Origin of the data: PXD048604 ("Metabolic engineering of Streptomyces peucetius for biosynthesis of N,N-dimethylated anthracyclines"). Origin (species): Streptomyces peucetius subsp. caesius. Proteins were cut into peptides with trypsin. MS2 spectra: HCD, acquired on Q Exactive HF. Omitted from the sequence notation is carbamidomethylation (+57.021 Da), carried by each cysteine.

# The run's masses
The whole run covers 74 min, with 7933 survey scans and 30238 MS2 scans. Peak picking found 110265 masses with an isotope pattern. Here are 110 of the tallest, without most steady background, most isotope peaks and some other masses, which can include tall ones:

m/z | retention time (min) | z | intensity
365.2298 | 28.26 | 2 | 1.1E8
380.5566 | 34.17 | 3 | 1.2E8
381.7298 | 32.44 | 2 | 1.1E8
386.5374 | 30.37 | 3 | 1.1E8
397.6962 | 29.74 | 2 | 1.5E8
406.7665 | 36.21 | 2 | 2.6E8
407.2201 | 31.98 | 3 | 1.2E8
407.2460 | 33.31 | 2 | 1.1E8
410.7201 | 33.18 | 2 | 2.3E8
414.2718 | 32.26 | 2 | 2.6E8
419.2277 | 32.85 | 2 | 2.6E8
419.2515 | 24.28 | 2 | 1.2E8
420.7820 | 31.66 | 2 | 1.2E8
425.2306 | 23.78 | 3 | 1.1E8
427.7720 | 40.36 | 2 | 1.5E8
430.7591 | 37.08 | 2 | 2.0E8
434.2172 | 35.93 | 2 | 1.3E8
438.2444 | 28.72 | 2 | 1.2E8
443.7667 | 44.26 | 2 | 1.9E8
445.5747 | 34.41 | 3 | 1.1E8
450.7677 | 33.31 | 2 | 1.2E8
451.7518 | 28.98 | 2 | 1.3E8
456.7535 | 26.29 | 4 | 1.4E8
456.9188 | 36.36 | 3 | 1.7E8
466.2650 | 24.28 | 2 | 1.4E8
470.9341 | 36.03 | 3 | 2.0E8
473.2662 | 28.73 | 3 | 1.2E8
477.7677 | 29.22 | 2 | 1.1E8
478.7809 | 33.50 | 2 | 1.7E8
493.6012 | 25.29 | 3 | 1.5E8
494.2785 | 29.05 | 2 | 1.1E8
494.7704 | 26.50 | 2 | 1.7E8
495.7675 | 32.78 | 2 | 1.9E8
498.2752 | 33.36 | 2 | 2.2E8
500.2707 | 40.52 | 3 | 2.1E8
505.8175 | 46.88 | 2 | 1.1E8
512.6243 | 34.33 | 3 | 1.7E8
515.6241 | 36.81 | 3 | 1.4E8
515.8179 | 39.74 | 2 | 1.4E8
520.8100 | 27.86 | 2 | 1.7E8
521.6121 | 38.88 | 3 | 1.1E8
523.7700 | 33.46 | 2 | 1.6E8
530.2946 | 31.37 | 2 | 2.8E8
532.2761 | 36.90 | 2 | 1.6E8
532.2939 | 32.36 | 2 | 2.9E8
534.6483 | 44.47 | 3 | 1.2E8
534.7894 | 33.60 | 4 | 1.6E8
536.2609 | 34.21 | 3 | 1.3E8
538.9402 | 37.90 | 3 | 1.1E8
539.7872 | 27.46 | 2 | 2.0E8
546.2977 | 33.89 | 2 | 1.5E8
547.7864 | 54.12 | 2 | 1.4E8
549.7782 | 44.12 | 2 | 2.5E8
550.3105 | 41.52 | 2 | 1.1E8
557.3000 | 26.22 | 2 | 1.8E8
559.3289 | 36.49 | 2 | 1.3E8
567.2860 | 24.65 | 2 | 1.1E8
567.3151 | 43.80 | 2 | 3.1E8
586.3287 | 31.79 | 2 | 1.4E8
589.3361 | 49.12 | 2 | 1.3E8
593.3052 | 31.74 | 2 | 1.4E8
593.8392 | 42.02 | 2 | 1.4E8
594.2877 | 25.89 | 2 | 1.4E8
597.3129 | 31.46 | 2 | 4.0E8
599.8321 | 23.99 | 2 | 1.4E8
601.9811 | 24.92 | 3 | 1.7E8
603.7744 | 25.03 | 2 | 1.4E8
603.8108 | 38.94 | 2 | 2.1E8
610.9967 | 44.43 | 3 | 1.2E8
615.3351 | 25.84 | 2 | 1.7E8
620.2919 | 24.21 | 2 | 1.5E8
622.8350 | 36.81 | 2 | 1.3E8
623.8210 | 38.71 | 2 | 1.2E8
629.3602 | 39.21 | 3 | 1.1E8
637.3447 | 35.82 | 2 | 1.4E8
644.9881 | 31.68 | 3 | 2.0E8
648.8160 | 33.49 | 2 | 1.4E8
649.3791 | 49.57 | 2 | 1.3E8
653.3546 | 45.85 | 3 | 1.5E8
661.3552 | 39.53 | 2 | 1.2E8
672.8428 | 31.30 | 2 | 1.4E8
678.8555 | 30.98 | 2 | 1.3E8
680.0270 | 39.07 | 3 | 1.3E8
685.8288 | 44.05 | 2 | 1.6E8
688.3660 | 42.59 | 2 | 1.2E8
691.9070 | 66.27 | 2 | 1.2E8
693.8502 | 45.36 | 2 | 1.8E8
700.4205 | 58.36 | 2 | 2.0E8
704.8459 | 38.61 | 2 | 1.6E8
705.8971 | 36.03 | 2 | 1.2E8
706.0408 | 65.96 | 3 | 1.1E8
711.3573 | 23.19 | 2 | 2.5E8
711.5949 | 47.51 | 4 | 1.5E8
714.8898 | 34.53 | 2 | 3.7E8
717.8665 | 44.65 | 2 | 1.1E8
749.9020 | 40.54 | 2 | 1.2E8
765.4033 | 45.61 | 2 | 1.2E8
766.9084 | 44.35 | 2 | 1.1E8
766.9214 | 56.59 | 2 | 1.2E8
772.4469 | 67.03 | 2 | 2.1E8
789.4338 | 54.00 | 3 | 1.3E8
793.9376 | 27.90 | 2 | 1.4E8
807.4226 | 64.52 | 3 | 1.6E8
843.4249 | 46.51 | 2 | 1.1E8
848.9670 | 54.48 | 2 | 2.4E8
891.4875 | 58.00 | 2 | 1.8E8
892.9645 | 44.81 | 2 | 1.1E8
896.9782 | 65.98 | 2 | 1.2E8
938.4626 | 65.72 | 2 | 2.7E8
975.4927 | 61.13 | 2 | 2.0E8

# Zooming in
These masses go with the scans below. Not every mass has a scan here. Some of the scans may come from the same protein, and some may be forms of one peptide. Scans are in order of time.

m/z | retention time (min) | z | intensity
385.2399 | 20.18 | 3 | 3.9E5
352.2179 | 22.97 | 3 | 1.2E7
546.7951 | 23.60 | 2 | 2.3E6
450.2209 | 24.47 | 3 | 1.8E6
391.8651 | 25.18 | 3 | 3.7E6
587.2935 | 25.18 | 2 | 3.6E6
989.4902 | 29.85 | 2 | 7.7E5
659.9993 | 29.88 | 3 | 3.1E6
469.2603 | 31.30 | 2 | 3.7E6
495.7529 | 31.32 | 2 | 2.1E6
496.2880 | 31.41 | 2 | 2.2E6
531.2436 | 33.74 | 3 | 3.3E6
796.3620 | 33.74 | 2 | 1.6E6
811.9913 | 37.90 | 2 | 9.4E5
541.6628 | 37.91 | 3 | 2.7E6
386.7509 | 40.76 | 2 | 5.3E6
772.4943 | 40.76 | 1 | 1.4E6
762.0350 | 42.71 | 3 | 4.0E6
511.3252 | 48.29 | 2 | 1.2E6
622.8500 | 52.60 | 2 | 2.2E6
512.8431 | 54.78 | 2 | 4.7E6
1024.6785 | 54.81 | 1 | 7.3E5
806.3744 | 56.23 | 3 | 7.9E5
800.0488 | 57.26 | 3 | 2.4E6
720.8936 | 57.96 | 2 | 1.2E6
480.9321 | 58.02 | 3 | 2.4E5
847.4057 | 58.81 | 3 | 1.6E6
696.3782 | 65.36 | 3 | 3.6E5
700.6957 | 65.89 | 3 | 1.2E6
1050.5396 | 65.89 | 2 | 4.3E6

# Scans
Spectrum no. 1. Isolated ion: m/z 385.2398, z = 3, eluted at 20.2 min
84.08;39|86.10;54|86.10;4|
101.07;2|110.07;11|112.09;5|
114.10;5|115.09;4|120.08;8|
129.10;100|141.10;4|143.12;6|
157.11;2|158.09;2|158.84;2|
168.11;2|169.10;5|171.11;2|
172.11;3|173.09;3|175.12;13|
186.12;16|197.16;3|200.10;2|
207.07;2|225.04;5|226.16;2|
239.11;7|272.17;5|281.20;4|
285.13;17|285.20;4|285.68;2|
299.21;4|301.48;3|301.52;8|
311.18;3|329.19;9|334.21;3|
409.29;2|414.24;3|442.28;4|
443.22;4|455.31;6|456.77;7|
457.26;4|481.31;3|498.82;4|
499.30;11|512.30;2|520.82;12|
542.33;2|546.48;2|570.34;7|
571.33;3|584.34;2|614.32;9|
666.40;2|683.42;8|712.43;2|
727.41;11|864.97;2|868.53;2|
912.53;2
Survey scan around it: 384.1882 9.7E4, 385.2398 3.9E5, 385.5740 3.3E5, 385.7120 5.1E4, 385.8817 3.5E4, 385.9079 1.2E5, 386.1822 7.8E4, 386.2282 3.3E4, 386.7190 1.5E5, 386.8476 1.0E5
Candidates, best first: unknown

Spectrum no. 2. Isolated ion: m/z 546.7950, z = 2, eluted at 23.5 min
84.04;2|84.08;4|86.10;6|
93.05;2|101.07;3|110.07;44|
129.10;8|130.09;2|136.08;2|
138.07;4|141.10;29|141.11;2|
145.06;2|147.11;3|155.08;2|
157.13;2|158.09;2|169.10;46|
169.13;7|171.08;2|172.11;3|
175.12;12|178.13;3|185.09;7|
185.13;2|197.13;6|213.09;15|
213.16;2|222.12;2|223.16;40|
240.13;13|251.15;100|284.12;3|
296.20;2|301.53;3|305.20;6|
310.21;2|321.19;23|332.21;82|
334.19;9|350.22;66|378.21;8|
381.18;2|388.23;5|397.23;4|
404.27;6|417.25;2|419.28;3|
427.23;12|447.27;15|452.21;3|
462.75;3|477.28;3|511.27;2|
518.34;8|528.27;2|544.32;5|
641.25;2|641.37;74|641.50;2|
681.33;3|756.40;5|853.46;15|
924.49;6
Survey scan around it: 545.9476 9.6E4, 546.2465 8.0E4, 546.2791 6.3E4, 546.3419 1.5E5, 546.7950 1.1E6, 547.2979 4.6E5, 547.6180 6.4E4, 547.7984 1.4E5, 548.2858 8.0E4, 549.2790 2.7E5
Candidates, best first:
- APAPDPGVAAAR: 99%
Annotated peaks:
641.37,y7
169.10,b2
141.10,a2
321.19,y7++
853.46,y9
240.13,b3
175.12,y1
427.23,y9++
924.49,y10
388.23,y4
756.40,y8
544.32,y6
452.21,b5
462.75,y10++
284.12,internal APD
222.12,b3-H2O
158.09,y1-NH3
511.27,y11++
381.18,internal PAPD

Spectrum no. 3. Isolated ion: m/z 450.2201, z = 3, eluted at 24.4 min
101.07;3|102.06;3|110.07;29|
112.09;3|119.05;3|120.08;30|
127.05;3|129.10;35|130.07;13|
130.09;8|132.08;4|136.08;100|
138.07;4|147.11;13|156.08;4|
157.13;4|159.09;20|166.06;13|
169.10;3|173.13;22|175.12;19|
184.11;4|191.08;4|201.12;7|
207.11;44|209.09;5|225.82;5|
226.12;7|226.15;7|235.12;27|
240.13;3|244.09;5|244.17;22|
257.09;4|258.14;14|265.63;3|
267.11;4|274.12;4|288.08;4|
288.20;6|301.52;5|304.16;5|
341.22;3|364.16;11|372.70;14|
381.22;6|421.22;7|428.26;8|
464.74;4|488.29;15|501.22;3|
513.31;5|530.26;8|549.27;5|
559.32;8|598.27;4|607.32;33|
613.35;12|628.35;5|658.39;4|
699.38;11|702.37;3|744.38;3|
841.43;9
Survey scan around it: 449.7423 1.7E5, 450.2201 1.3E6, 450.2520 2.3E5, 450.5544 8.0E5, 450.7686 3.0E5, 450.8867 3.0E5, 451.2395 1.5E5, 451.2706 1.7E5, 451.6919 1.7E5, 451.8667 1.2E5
Candidates, best first:
- AYWSPHPEHPK: 99%
Annotated peaks:
136.08,immonium Y
207.11,a2
129.10,y1-H2O
607.32,y5
110.07,immonium H
235.12,internal PH
244.17,y2
159.09,immonium W
372.70,y6++
147.11,y1
364.16,internal HPE
841.43,y7
130.09,y1-NH3
421.22,y7++
226.15,y2-H2O
381.22,y3
549.27,y9-NH3++
304.16,y5++
598.27,internal PHPEH
267.11,internal EH
464.74,y8++
102.06,immonium E
744.38,y6
501.22,internal HPEH

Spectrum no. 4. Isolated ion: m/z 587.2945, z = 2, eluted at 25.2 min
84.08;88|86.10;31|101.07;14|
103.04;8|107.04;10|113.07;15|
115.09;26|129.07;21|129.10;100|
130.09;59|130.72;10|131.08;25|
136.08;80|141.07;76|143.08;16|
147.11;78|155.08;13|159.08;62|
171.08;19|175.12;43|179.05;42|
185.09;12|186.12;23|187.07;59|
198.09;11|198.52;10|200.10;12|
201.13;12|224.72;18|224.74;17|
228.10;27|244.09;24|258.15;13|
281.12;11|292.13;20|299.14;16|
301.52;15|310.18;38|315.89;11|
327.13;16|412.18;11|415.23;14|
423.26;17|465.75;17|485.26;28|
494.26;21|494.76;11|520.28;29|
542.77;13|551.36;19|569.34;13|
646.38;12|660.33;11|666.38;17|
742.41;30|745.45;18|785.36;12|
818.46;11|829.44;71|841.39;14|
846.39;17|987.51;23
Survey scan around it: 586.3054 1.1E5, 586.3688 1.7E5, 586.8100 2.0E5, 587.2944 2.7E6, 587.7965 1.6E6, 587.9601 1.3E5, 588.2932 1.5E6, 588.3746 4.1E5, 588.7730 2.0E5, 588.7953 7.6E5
Candidates, best first:
- ADGTYDKLYK: 99%
Annotated peaks:
129.10,y1-H2O
84.08,immonium K-NH3
136.08,immonium Y
147.11,y1
829.44,y6
159.08,a2
130.09,y1-NH3
187.07,b2
310.18,y2
86.10,immonium L/I
520.28,internal YDKL
485.26,y8-H2O++
244.09,b3
987.51,y8
494.26,y8++
551.36,y4
465.75,y7++
666.38,y5
423.26,y3
846.39,b8-H2O
327.13,b4-H2O
415.23,y6++
542.77,y9-H2O++

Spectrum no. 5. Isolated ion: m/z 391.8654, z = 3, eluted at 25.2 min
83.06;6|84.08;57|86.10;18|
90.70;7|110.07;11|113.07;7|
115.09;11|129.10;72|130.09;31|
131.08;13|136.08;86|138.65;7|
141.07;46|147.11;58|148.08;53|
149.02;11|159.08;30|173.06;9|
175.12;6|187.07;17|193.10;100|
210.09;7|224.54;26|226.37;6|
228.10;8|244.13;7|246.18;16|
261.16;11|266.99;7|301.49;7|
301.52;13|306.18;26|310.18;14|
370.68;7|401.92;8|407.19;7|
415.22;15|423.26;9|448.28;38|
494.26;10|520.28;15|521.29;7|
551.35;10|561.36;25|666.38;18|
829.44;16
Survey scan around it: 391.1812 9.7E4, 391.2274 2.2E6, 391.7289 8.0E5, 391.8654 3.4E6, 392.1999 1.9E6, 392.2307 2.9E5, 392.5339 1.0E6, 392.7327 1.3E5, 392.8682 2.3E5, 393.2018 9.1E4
The same neutral mass as scan 4, at another charge and at about the same time. The peaks in common include that scan's y1, y2, y3, y4, y5, y6, y6++ and y8++.
Candidates, best first:
- ADGTYDKLYK: 99%
Annotated peaks:
136.08,immonium Y
129.10,y1-H2O
147.11,y1
84.08,immonium K-NH3
130.09,y1-NH3
159.08,a2
86.10,immonium L/I
666.38,y5
187.07,b2
829.44,y6
415.22,y6++
520.28,internal YDKL
310.18,y2
494.26,y8++
551.35,y4
423.26,y3
407.19,internal YDK

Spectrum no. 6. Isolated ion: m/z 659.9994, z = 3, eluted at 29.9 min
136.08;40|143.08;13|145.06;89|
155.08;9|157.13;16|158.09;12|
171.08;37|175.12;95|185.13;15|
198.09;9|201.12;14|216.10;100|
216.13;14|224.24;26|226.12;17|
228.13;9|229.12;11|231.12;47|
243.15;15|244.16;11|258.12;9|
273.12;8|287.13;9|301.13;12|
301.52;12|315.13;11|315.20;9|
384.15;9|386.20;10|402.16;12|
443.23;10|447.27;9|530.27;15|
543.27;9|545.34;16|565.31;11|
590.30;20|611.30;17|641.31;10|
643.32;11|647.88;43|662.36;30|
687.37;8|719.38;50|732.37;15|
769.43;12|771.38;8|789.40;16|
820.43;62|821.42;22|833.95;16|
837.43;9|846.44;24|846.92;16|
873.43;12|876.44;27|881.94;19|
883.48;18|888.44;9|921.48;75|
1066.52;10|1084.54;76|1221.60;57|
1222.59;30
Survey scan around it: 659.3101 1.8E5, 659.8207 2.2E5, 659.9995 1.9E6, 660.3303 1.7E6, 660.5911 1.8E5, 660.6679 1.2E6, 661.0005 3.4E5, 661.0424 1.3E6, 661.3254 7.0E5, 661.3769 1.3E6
Candidates, best first:
- SGAADINKHYTTGPNYLR: 99%
Annotated peaks:
216.10,b3
175.12,y1
145.06,b2
1084.54,y9
921.48,y8
820.43,y7
1221.60,y10
719.38,y6
136.08,immonium Y
662.36,y5
876.44,b9-H2O
846.44,y14++
881.94,y15++
611.30,y10++
732.37,y12++
243.15,internal NK
530.27,internal KHYT
201.12,internal DI-CO
143.08,internal AA
402.16,b5
301.13,internal HY
873.43,y15-NH3++
158.09,y1-NH3
315.13,internal GAAD
229.12,internal DI
565.31,y4
1066.52,y9-H2O
384.15,b5-H2O
228.13,internal IN
287.13,b4
837.43,y14-H2O++
543.27,internal NKHY
155.08,internal GP
198.09,b3-H2O

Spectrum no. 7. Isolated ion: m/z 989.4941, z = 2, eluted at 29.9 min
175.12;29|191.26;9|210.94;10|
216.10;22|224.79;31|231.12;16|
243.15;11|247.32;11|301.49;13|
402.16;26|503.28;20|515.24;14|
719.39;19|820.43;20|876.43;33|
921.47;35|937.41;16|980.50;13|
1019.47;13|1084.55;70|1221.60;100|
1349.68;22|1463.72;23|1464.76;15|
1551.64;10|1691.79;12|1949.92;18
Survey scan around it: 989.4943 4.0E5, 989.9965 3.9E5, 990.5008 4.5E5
Same neutral mass as scan 6, at another charge and at about the same time. The peaks in common include scan 6's b3, b5, y1, y6, y7, y8, y9 and y10.
Candidates, best first:
- SGAADINKHYTTGPNYLR: 99%
Annotated peaks:
1221.60,y10
1084.55,y9
921.47,y8
876.43,b9-H2O
175.12,y1
402.16,b5
1463.72,y12
1349.68,y11
216.10,b3
820.43,y7
719.39,y6
515.24,b6
980.50,parent-H2O++
243.15,internal NK

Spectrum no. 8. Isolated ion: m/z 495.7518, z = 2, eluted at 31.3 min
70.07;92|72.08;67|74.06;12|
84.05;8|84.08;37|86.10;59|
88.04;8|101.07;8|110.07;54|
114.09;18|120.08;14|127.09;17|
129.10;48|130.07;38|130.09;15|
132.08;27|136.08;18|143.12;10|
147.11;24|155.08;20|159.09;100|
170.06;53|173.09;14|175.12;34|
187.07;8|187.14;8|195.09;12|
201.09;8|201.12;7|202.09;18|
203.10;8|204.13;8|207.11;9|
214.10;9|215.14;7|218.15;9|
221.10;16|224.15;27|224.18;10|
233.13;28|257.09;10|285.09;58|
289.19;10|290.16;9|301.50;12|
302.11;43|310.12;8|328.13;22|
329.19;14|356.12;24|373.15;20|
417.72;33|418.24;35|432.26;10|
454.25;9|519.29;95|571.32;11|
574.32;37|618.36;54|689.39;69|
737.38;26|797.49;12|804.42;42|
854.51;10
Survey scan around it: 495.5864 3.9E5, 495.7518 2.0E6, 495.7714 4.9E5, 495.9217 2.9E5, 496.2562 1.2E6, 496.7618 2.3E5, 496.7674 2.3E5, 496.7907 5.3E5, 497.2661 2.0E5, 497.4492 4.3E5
Candidates, best first:
- WDAVTGSVR: 90%
Annotated peaks:
159.09,immonium W
519.29,y5
689.39,y7
72.08,immonium V
618.36,y6
302.11,b2
804.42,y8
418.24,y4
175.12,y1
373.15,b3
74.06,immonium T
88.04,immonium D
Probable second peptide in the scan: HGLILEPGR, charge 2, m/z 496.29; its peaks: b2 195.09, y3 329.19, y5 571.32, y7 797.49, y8 854.51

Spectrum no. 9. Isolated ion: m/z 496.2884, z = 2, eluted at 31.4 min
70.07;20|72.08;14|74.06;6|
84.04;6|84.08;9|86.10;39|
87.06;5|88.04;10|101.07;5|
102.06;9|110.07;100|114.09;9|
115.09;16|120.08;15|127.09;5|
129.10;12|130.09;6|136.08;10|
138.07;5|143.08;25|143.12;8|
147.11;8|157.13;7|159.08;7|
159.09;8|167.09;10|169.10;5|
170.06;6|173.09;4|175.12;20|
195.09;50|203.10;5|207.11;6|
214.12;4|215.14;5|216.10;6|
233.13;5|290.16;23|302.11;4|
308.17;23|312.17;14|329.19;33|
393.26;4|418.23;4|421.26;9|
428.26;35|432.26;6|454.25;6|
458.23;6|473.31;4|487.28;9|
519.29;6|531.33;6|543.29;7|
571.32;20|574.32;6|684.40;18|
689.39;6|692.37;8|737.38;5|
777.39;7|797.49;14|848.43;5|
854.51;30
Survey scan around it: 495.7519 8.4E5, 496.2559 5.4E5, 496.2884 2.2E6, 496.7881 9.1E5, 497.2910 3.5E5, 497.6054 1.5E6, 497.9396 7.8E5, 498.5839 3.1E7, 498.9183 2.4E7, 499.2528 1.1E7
Candidates, best first:
- HGLILEPGR: 99%
Annotated peaks:
110.07,immonium H
195.09,b2
86.10,immonium L/I
329.19,y3
854.51,y8
290.16,b3-H2O
308.17,b3
70.07,immonium P
175.12,y1
571.32,y5
684.40,y6
797.49,y7
312.17,y3-NH3
167.09,a2
421.26,b4
102.06,immonium E
487.28,parent-H2O++
84.04,immonium E-H2O
458.23,y4
393.26,a4

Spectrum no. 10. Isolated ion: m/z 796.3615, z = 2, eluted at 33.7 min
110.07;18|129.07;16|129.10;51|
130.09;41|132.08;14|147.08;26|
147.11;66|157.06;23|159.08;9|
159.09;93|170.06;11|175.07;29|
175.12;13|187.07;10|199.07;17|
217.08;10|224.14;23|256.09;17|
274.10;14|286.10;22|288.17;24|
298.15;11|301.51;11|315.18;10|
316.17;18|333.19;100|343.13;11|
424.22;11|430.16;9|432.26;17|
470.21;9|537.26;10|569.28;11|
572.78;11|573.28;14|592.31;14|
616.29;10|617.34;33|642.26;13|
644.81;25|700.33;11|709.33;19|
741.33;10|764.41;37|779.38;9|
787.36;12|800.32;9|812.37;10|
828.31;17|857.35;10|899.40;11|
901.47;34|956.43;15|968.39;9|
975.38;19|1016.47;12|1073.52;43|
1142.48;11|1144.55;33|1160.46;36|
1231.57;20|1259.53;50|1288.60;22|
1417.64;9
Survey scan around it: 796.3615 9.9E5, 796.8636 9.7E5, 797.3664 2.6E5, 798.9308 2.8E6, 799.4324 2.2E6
Candidates, best first:
- SSEGSAGDHFGQVWK: 99%
Annotated peaks:
333.19,y2
159.09,immonium W
147.11,y1
129.10,y1-H2O
1259.53,b13
1073.52,y9
130.09,y1-NH3
764.41,y6
1160.46,b12
901.47,y7
617.34,y5
1144.55,y10
175.07,b2
147.08,a2
644.81,y12++
157.06,b2-H2O
286.10,b3-H2O
1288.60,y12
1231.57,y11
709.33,y13++
975.38,b10
110.07,immonium H
316.17,y2-NH3
199.07,internal SE-H2O
256.09,internal SEG-H2O
432.26,y3
828.31,b9
129.07,internal AG
573.28,y10++ isotope
274.10,internal SEG
787.36,parent-H2O++
700.33,y13-H2O++
572.78,y10++
343.13,b4-H2O
217.08,internal SE
616.29,y11++
315.18,y2-H2O
187.07,internal EG
537.26,y9++
1417.64,y13
159.08,internal SA
430.16,b5-H2O

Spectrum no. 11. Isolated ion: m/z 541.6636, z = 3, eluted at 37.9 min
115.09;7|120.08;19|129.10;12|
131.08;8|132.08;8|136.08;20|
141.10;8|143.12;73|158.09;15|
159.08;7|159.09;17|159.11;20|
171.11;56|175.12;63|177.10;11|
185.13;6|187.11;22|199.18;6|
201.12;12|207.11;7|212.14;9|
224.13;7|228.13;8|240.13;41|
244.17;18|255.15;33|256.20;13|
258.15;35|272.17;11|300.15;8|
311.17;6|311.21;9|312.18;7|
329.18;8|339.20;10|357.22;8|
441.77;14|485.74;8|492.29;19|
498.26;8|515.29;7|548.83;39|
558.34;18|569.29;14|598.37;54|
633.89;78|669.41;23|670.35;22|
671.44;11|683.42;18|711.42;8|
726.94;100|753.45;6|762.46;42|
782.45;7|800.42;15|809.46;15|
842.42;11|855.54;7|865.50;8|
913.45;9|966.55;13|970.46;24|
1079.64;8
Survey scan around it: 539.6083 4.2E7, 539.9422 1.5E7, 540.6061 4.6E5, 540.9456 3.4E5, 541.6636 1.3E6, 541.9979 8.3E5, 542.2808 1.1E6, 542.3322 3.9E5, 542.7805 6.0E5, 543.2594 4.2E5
Candidates, best first:
- VASVAVITGRPAGVAVR: 99%
Annotated peaks:
726.94,y15++
633.89,y13++
143.12,a2
175.12,y1
171.11,b2
598.37,y12++
762.46,y16++
240.13,b3-H2O
548.83,y11++
258.15,b3
669.41,y7
187.11,internal SV
159.11,internal SV-CO
492.29,y10++
683.42,y14++
158.09,y1-NH3
441.77,y9++
966.55,y10-NH3
339.20,b4-H2O
1079.64,y11-NH3
357.22,b4
329.18,internal ASVA
131.08,internal AS-CO
865.50,y9-NH3
159.08,internal AS
753.45,y16-H2O++
Probable second peptide in the scan: IGGWTAWHR, charge 2, m/z 542.28; its peaks: b3 228.13, y2 312.18, y3 498.26, y4 569.29, y5 670.35, y7 913.45, y8 970.46

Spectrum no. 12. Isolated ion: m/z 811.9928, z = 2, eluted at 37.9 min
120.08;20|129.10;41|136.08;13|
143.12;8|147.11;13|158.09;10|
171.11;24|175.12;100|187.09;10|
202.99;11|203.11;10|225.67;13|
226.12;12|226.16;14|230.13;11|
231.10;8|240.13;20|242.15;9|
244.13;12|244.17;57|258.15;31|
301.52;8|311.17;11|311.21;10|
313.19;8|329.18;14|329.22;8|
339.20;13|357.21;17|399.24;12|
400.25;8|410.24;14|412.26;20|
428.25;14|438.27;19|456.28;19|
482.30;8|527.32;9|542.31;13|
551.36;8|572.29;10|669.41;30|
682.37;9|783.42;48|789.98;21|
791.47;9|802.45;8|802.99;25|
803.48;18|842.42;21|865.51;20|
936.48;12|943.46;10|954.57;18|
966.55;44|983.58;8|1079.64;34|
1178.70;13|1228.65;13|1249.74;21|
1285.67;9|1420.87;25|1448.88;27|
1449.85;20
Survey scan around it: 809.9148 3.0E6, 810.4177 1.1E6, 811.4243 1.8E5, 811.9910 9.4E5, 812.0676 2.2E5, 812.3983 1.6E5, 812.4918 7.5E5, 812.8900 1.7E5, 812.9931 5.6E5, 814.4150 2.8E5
Same neutral mass as scan 11, in a different charge state and at about the same time. The peaks in common include that scan's b2, b3, b4, y1 and y7.
Candidates, best first:
- VASVAVITGRPAGVAVR: 99%
Annotated peaks:
175.12,y1
966.55,y10-NH3
1079.64,y11-NH3
258.15,b3
669.41,y7
1448.88,b16
1420.87,a16
802.99,parent-H2O++
171.11,b2
1249.74,y13-NH3
240.13,b3-H2O
865.51,y9-NH3
803.48,parent-NH3++
954.57,b10
357.21,b4
329.18,internal ASVA
428.25,b5
410.24,b5-H2O
1178.70,y12-NH3
339.20,b4-H2O
226.12,internal PAG
158.09,y1-NH3
527.32,b6
400.25,a5
329.22,a4
143.12,a2
983.58,y10

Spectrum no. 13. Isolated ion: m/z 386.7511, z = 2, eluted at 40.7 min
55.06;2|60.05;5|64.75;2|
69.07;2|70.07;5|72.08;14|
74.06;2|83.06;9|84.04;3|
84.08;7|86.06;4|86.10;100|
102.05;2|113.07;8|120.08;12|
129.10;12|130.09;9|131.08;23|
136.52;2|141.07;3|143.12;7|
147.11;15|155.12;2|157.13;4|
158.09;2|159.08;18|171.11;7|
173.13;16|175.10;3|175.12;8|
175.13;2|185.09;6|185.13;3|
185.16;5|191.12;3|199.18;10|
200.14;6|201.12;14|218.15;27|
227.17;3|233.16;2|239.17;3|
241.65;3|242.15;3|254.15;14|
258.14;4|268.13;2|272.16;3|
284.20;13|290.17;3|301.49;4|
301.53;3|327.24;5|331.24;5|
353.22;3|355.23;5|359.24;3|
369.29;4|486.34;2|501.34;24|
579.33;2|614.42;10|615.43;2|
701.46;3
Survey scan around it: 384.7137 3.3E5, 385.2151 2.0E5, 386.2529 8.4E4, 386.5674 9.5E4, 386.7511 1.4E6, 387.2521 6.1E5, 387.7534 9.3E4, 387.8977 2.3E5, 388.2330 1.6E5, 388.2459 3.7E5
Candidates, best first:
- ASLLGLAK: 99%
Annotated peaks:
86.10,immonium L/I
218.15,y2
501.34,y5
131.08,a2
159.08,b2
147.11,y1
201.12,y2-NH3
254.15,b3-H2O
284.20,internal LLG
129.10,y1-H2O
614.42,y6
199.18,internal LL-CO
130.09,y1-NH3
171.11,internal LG
84.08,immonium K-NH3
143.12,internal LG-CO
200.14,y2-H2O
355.23,internal LGLA
60.05,immonium S
331.24,y3
157.13,internal LA-CO
701.46,y7
242.15,internal GLA
141.07,b2-H2O
185.13,internal LA
227.17,internal LL
272.16,b3

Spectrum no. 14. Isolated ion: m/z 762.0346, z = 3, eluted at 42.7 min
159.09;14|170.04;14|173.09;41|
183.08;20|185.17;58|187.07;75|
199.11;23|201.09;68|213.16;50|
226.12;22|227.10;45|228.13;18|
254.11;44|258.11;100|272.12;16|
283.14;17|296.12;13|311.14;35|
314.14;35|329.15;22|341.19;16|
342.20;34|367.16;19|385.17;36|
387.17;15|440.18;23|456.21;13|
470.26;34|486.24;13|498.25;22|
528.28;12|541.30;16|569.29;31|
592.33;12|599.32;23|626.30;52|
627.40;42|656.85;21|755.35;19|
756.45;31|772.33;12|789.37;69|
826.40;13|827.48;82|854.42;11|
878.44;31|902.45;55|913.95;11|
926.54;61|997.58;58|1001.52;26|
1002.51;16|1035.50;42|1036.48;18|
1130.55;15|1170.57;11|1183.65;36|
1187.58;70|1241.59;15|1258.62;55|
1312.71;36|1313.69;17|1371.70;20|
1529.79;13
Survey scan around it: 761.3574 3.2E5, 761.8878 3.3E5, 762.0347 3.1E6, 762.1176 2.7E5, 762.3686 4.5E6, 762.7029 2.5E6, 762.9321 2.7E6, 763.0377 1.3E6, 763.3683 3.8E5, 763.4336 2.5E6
Candidates, best first:
- EAAGEAPESALAGEVIYGNNHGK: 99%
Annotated peaks:
258.11,internal AGE
1187.58,y11
789.37,y7
201.09,b2
902.45,y8
1258.62,y12
626.30,y6
254.11,b3-H2O
173.09,a2
385.17,internal APES
314.14,internal PES
311.14,b4-H2O
569.29,internal PESALA
878.44,y17++
1001.52,y9
440.18,b5-H2O
329.15,b4
183.08,b2-H2O
1371.70,y13
272.12,b3
341.19,y3
1241.59,y12-NH3
1130.55,y10
296.12,internal PES-H2O
1529.79,y15
772.33,y7-NH3
913.95,y18++
1170.57,y11-NH3
Probable second peptide in the scan: LVEWAVAEGGPIRK, charge 2, m/z 762.93; its peaks: b2 213.16, b3 342.20, b4 528.28, b5 599.32, y6 627.40, y8 827.48, y9 926.54, y10 997.58, y12 1312.71

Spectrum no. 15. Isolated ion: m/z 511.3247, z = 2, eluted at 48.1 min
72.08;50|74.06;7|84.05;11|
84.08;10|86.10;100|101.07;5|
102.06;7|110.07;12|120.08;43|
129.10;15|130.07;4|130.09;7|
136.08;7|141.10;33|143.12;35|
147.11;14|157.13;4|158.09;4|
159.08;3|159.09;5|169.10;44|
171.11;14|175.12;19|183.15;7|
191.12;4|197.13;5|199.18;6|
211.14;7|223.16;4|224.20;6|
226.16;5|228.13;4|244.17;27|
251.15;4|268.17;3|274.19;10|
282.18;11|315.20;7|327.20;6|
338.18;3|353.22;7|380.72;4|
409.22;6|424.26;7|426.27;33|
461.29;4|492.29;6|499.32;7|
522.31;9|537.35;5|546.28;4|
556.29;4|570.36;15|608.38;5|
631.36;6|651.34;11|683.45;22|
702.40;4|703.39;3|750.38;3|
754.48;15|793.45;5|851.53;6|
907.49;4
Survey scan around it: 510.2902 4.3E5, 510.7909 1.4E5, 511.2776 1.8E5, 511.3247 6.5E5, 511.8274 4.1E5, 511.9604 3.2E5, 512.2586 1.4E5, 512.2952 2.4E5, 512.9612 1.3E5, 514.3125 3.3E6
Candidates, best first:
- AVPALAALAPK: 99%
Annotated peaks:
86.10,immonium L/I
72.08,immonium V
169.10,internal PA
143.12,a2
426.27,y9++
141.10,internal PA-CO
244.17,y2
683.45,y7
129.10,y1-H2O
754.48,y8
570.36,y6
171.11,b2
147.11,y1
282.18,internal PAL
84.08,immonium K-NH3
499.32,y5
424.26,internal PALAA
130.09,y1-NH3
315.20,y3
353.22,internal PALA
851.53,y9
327.20,internal ALAA
197.13,internal VP
226.16,y2-H2O
268.17,b3

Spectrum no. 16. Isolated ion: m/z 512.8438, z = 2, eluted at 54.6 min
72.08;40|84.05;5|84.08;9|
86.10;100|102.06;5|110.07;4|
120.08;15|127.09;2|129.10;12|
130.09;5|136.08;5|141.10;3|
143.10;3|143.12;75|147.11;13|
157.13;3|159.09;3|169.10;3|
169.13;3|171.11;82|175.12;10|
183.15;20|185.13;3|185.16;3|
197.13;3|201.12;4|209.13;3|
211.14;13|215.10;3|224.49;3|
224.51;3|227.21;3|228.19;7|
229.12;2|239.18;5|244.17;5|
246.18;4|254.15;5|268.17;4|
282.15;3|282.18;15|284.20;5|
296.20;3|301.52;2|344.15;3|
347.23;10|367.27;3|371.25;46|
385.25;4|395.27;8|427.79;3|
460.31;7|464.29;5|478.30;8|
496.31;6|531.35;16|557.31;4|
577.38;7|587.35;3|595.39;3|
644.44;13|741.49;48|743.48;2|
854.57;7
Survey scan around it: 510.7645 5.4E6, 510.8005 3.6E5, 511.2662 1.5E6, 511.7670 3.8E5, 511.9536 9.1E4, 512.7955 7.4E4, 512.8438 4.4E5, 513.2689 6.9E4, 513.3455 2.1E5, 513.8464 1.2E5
Candidates, best first:
- AVLPLALTVK: 99%
Annotated peaks:
86.10,immonium L/I
171.11,b2
143.12,a2
741.49,y7
371.25,y7++
72.08,immonium V
183.15,internal LP-CO
531.35,y5
282.18,internal PLA
147.11,y1
644.44,y6
211.14,internal LP
129.10,y1-H2O
347.23,y3
84.08,immonium K-NH3
395.27,internal LPLA
854.57,y8
460.31,y4
496.31,internal PLALT
284.20,b3
130.09,y1-NH3
246.18,y2
201.12,internal TV
385.25,internal ALTV
185.13,internal LA
157.13,internal LA-CO
595.39,internal PLALTV
427.79,y8++

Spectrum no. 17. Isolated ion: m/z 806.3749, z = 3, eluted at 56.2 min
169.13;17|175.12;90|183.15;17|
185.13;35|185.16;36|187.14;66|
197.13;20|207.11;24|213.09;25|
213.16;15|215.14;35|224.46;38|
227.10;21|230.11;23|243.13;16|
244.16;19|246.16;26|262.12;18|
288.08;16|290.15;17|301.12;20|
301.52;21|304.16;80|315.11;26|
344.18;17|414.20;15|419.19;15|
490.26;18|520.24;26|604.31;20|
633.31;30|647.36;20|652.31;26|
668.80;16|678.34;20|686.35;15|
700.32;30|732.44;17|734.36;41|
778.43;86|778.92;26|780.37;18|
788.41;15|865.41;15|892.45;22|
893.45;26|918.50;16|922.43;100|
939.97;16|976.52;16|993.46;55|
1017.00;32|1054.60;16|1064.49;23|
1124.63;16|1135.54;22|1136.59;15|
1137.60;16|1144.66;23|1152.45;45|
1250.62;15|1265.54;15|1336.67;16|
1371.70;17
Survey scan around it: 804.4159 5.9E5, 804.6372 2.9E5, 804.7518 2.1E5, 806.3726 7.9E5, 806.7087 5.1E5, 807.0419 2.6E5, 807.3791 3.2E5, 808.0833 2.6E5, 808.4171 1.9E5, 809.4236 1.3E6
Candidates, best first:
- TGAFLNSGECDLAAAGM[Oxidation]TITDER isolated at M+1: 90%
Annotated peaks:
175.12,y1
304.16,y2
1152.45,b11
734.36,y6
633.31,y5
520.24,y4
230.11,b3
604.31,b6
490.26,b5
1265.54,b12
419.19,y3

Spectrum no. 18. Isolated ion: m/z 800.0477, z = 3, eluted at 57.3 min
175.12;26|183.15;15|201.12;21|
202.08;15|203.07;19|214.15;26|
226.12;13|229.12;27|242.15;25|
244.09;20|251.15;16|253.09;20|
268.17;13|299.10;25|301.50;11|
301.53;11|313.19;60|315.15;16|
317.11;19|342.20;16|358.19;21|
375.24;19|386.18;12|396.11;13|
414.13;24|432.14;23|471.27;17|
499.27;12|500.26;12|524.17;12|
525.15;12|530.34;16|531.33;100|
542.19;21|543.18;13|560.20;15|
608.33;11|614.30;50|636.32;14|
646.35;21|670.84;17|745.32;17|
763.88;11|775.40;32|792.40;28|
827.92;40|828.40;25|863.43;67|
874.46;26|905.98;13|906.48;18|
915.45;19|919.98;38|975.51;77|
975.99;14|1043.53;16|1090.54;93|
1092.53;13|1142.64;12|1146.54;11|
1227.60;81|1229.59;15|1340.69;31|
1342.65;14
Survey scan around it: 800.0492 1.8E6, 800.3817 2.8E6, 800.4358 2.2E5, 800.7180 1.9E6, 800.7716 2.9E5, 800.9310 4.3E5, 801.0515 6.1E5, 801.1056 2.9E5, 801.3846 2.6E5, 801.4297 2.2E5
Candidates, best first:
- GGSDDQIAAGWLHDTVEDGVLSR: 99%
Annotated peaks:
531.33,y5
1090.54,y10
1227.60,y11
975.51,y9
863.43,y16++
313.19,internal QIA
614.30,y11++
827.92,y15++
919.98,y17++
775.40,y7
1340.69,y12
792.40,y14++
229.12,internal VE
214.15,internal QI-CO
175.12,y1
874.46,y8
242.15,internal QI
299.10,b4-H2O
414.13,b5-H2O
432.14,b5
646.35,y6
201.12,internal TV
542.19,b6-H2O
244.09,internal DQ
253.09,internal HD
375.24,y3
317.11,b4
203.07,internal SD
670.84,y12++
251.15,internal LH
315.15,internal AGW
202.08,b3
560.20,b6
386.18,internal AAGW
763.88,y13++

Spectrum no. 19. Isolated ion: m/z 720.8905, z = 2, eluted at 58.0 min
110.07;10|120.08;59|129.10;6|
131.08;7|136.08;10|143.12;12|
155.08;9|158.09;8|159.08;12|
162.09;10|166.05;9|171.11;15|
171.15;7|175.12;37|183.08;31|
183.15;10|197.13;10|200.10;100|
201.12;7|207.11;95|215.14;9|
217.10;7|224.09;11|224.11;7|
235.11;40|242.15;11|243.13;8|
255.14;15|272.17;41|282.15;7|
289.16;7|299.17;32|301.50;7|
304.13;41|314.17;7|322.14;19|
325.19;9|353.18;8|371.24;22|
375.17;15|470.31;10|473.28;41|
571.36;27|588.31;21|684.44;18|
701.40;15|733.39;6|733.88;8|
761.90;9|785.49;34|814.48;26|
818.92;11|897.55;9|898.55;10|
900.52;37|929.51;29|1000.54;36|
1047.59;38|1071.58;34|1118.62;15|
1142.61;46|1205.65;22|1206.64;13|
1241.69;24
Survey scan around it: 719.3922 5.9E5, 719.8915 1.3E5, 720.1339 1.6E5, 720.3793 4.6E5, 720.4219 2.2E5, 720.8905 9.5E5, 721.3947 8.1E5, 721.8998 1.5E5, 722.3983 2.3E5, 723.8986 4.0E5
Candidates, best first:
- AQVAAADLIDALGGR: 90%
Annotated peaks:
200.10,b2
1142.61,y12
473.28,y5
175.12,y1
1000.54,y10
1071.58,y11
299.17,b3
183.08,b2-NH3
929.51,y9
814.48,y8
1241.69,y13
588.31,y6
701.40,y7
242.15,internal VAA
158.09,y1-NH3
353.18,b4-NH3
282.15,b3-NH3
289.16,y3
Probable second peptide in the scan: SFSAFDTLTVVPR, charge 2, m/z 720.38; its peaks: b2 235.11, y2 272.17, b3 322.14, y3 371.24, y4 470.31, y5 571.36, y6 684.44, y7 785.49, y8 900.52, y9 1047.59, y10 1118.62, y11 1205.65

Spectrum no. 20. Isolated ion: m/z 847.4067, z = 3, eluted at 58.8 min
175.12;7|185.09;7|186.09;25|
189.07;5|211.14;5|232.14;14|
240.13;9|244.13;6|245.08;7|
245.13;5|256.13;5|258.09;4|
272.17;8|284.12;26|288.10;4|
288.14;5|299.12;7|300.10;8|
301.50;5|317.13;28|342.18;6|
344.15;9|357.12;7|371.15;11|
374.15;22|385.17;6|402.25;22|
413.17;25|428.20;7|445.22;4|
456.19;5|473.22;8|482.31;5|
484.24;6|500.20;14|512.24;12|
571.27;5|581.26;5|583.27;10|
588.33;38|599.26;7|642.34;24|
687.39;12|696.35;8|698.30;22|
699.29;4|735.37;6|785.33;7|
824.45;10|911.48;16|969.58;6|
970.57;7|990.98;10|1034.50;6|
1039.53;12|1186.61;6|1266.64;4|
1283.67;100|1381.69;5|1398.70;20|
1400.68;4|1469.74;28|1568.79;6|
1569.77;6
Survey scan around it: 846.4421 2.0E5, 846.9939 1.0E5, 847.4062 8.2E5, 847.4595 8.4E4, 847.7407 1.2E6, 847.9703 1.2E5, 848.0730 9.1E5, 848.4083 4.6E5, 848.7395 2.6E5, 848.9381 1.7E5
Candidates, best first:
- NAMGVSPADEVADPFQSHVWGLGR: 99%
Annotated peaks:
1283.67,y11
588.33,y5
317.13,b3
1469.74,y13
284.12,internal PAD
186.09,b2
413.17,internal PADE
642.34,y11++
402.25,y4
374.15,b4
1398.70,y12
911.48,y8
232.14,y2
1039.53,y9
687.39,y6
512.24,internal PADEV
371.15,internal SPAD
990.98,y18++
824.45,y7
583.27,internal PADEVA
344.15,internal DEV
473.22,b5
300.10,b3-NH3
696.35,internal PFQSHV
357.12,b4-NH3
175.12,y1
299.12,b3-H2O
185.09,internal SP
245.08,internal DE
1568.79,y14
244.13,internal GVS
735.37,y13++
1186.61,y10
1034.50,y19++
245.13,internal PF
288.14,internal MGV
189.07,internal MG
256.13,internal SPA
456.19,b5-NH3
445.22,a5
1266.64,y11-NH3

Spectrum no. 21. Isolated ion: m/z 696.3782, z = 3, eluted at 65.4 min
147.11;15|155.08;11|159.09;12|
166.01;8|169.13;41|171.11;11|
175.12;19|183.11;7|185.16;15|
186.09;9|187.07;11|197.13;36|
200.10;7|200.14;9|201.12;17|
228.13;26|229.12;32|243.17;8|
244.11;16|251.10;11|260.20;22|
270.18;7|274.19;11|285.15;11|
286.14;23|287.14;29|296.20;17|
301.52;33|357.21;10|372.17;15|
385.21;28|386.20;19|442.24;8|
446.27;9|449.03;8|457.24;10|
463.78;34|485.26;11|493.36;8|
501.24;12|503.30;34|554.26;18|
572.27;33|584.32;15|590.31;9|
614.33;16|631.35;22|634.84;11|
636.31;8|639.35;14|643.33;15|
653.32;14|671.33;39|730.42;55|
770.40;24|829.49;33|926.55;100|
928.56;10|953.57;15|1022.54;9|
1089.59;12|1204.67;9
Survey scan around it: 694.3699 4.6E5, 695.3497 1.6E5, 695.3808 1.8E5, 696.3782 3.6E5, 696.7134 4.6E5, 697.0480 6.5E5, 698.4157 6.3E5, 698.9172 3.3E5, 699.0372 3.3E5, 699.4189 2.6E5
Candidates, best first:
- TGQVDAVVIDYPVVQGWLK: 99%
Annotated peaks:
926.55,y8
730.42,y6
169.13,internal PV-CO
671.33,b7
197.13,internal PV
463.78,y8++
503.30,y4
829.49,y7
572.27,b6
229.12,internal ID
287.14,b3
385.21,internal VDAV
228.13,internal QV
770.40,b8
286.14,internal VDA
260.20,y2
631.35,y5
386.20,b4
554.26,b6-H2O
201.12,internal ID-CO
296.20,internal PVV
244.11,internal GW
614.33,y5-NH3
372.17,internal QGW
147.11,y1
653.32,b7-H2O
1089.59,y9
159.09,immonium W
501.24,b5
285.15,internal GQV
187.07,internal DA
171.11,internal AV
186.09,internal GQ
200.14,internal QV-CO
446.27,y3
243.17,y2-NH3
270.18,internal AVV

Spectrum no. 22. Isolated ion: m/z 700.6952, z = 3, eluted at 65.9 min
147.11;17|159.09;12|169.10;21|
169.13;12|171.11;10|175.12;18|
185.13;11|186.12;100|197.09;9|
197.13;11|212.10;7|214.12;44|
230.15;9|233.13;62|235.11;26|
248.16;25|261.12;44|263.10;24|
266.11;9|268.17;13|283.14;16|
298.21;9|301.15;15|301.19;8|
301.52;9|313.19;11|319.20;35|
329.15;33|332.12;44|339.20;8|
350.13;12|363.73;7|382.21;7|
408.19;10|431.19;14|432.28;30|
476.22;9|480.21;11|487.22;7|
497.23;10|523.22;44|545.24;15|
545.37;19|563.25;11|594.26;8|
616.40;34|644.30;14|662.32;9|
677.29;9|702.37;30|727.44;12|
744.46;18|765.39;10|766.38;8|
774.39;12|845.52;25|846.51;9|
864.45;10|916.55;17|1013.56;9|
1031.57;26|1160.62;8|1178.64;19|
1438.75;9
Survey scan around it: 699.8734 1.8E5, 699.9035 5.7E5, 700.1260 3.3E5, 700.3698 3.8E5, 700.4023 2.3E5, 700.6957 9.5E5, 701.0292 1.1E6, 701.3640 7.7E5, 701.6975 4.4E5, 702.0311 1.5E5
Candidates, best first:
- NVDFSVPYFDATQALLATK: 99%
Annotated peaks:
186.12,a2
233.13,internal PY-CO
261.12,internal PY
523.22,internal PYFD
214.12,b2
332.12,internal DFS-H2O
319.20,y3
616.40,y6
329.15,b3
432.28,y4
235.11,internal FS
1031.57,y10
845.52,y8
248.16,y2
263.10,internal DF
545.37,y5
1178.64,y11
744.46,y7
147.11,y1
916.55,y9
301.15,a3
545.24,b5-H2O
644.30,b6-H2O
350.13,internal DFS
727.44,y7-NH3
169.13,internal VP-CO
197.13,internal VP
563.25,b5
185.13,internal AL
313.19,internal QAL
408.19,internal PYF
1438.75,y13
662.32,b6
476.22,b4
298.21,internal ALL
1013.56,y10-H2O
230.15,y2-H2O
197.09,b2-NH3
301.19,y3-H2O
1160.62,y11-H2O
594.26,internal PYFDA
363.73,y7-H2O++

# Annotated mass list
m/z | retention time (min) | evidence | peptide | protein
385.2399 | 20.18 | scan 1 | unlabelled | -
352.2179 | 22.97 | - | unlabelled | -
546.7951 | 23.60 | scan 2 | APAPDPGVAAAR | otsB
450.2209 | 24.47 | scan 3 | AYWSPHPEHPK | paaN
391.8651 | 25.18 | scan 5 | ADGTYDKLYK | ABC transporter substrate-binding protein (A0ABY6IIE9)
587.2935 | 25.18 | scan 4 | ADGTYDKLYK | ABC transporter substrate-binding protein (A0ABY6IIE9)
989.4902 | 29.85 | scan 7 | SGAADINKHYTTGPNYLR | -
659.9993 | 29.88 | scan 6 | SGAADINKHYTTGPNYLR | -
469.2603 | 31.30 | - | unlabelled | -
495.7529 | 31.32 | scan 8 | WDAVTGSVR | otsB
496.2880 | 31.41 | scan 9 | HGLILEPGR | otsB
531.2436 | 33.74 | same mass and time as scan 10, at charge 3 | SSEGSAGDHFGQVWK | -
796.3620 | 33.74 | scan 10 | SSEGSAGDHFGQVWK | -
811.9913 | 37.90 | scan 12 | VASVAVITGRPAGVAVR | otsB
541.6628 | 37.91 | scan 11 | VASVAVITGRPAGVAVR | otsB
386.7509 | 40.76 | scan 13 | ASLLGLAK | -
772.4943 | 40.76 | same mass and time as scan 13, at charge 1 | ASLLGLAK | -
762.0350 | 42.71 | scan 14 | EAAGEAPESALAGEVIYGNNHGK | -
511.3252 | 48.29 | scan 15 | AVPALAALAPK | otsB
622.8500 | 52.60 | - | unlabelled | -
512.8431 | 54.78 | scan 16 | AVLPLALTVK | paaN
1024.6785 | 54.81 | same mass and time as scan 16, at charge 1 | AVLPLALTVK | paaN
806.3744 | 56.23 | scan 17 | TGAFLNSGECDLAAAGM[Oxidation]TITDER isolated at M+1 | ABC transporter substrate-binding protein (A0ABY6IIE9)
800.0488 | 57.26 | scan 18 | GGSDDQIAAGWLHDTVEDGVLSR | -
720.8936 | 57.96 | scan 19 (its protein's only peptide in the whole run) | AQVAAADLIDALGGR | FGGY family carbohydrate kinase (A0ABY6I4T3) (rests on one peptide)
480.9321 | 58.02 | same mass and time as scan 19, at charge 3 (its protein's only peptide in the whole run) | AQVAAADLIDALGGR | FGGY family carbohydrate kinase (A0ABY6I4T3) (rests on one peptide)
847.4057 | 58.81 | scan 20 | NAMGVSPADEVADPFQSHVWGLGR | -
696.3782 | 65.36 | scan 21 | TGQVDAVVIDYPVVQGWLK | ABC transporter substrate-binding protein (A0ABY6IIE9)
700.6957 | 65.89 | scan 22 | NVDFSVPYFDATQALLATK | ABC transporter substrate-binding protein (A0ABY6IIE9)
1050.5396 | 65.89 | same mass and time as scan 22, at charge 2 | NVDFSVPYFDATQALLATK | ABC transporter substrate-binding protein (A0ABY6IIE9)

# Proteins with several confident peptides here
- Scans 2, 8, 9, 11, 12 and 15: 5 peptides of Trehalose 6-phosphate phosphatase (otsB, A0ABY6I7T5). These scans cover residues 61-88, 112-132 and 185-193 of its 284 residues.
- Scans 3 and 16: 2 peptides of Phenylacetic acid degradation protein PaaN (paaN, A0ABY6I8R2). These scans cover residues 22-32 and 232-241 of its 559 residues.
- Scans 4, 5, 17, 21 and 22: 4 peptides of ABC transporter substrate-binding protein (OGH68_34655, A0ABY6IIE9). These scans cover residues 79-101, 104-122, 173-191 and 235-244 of its 255 residues.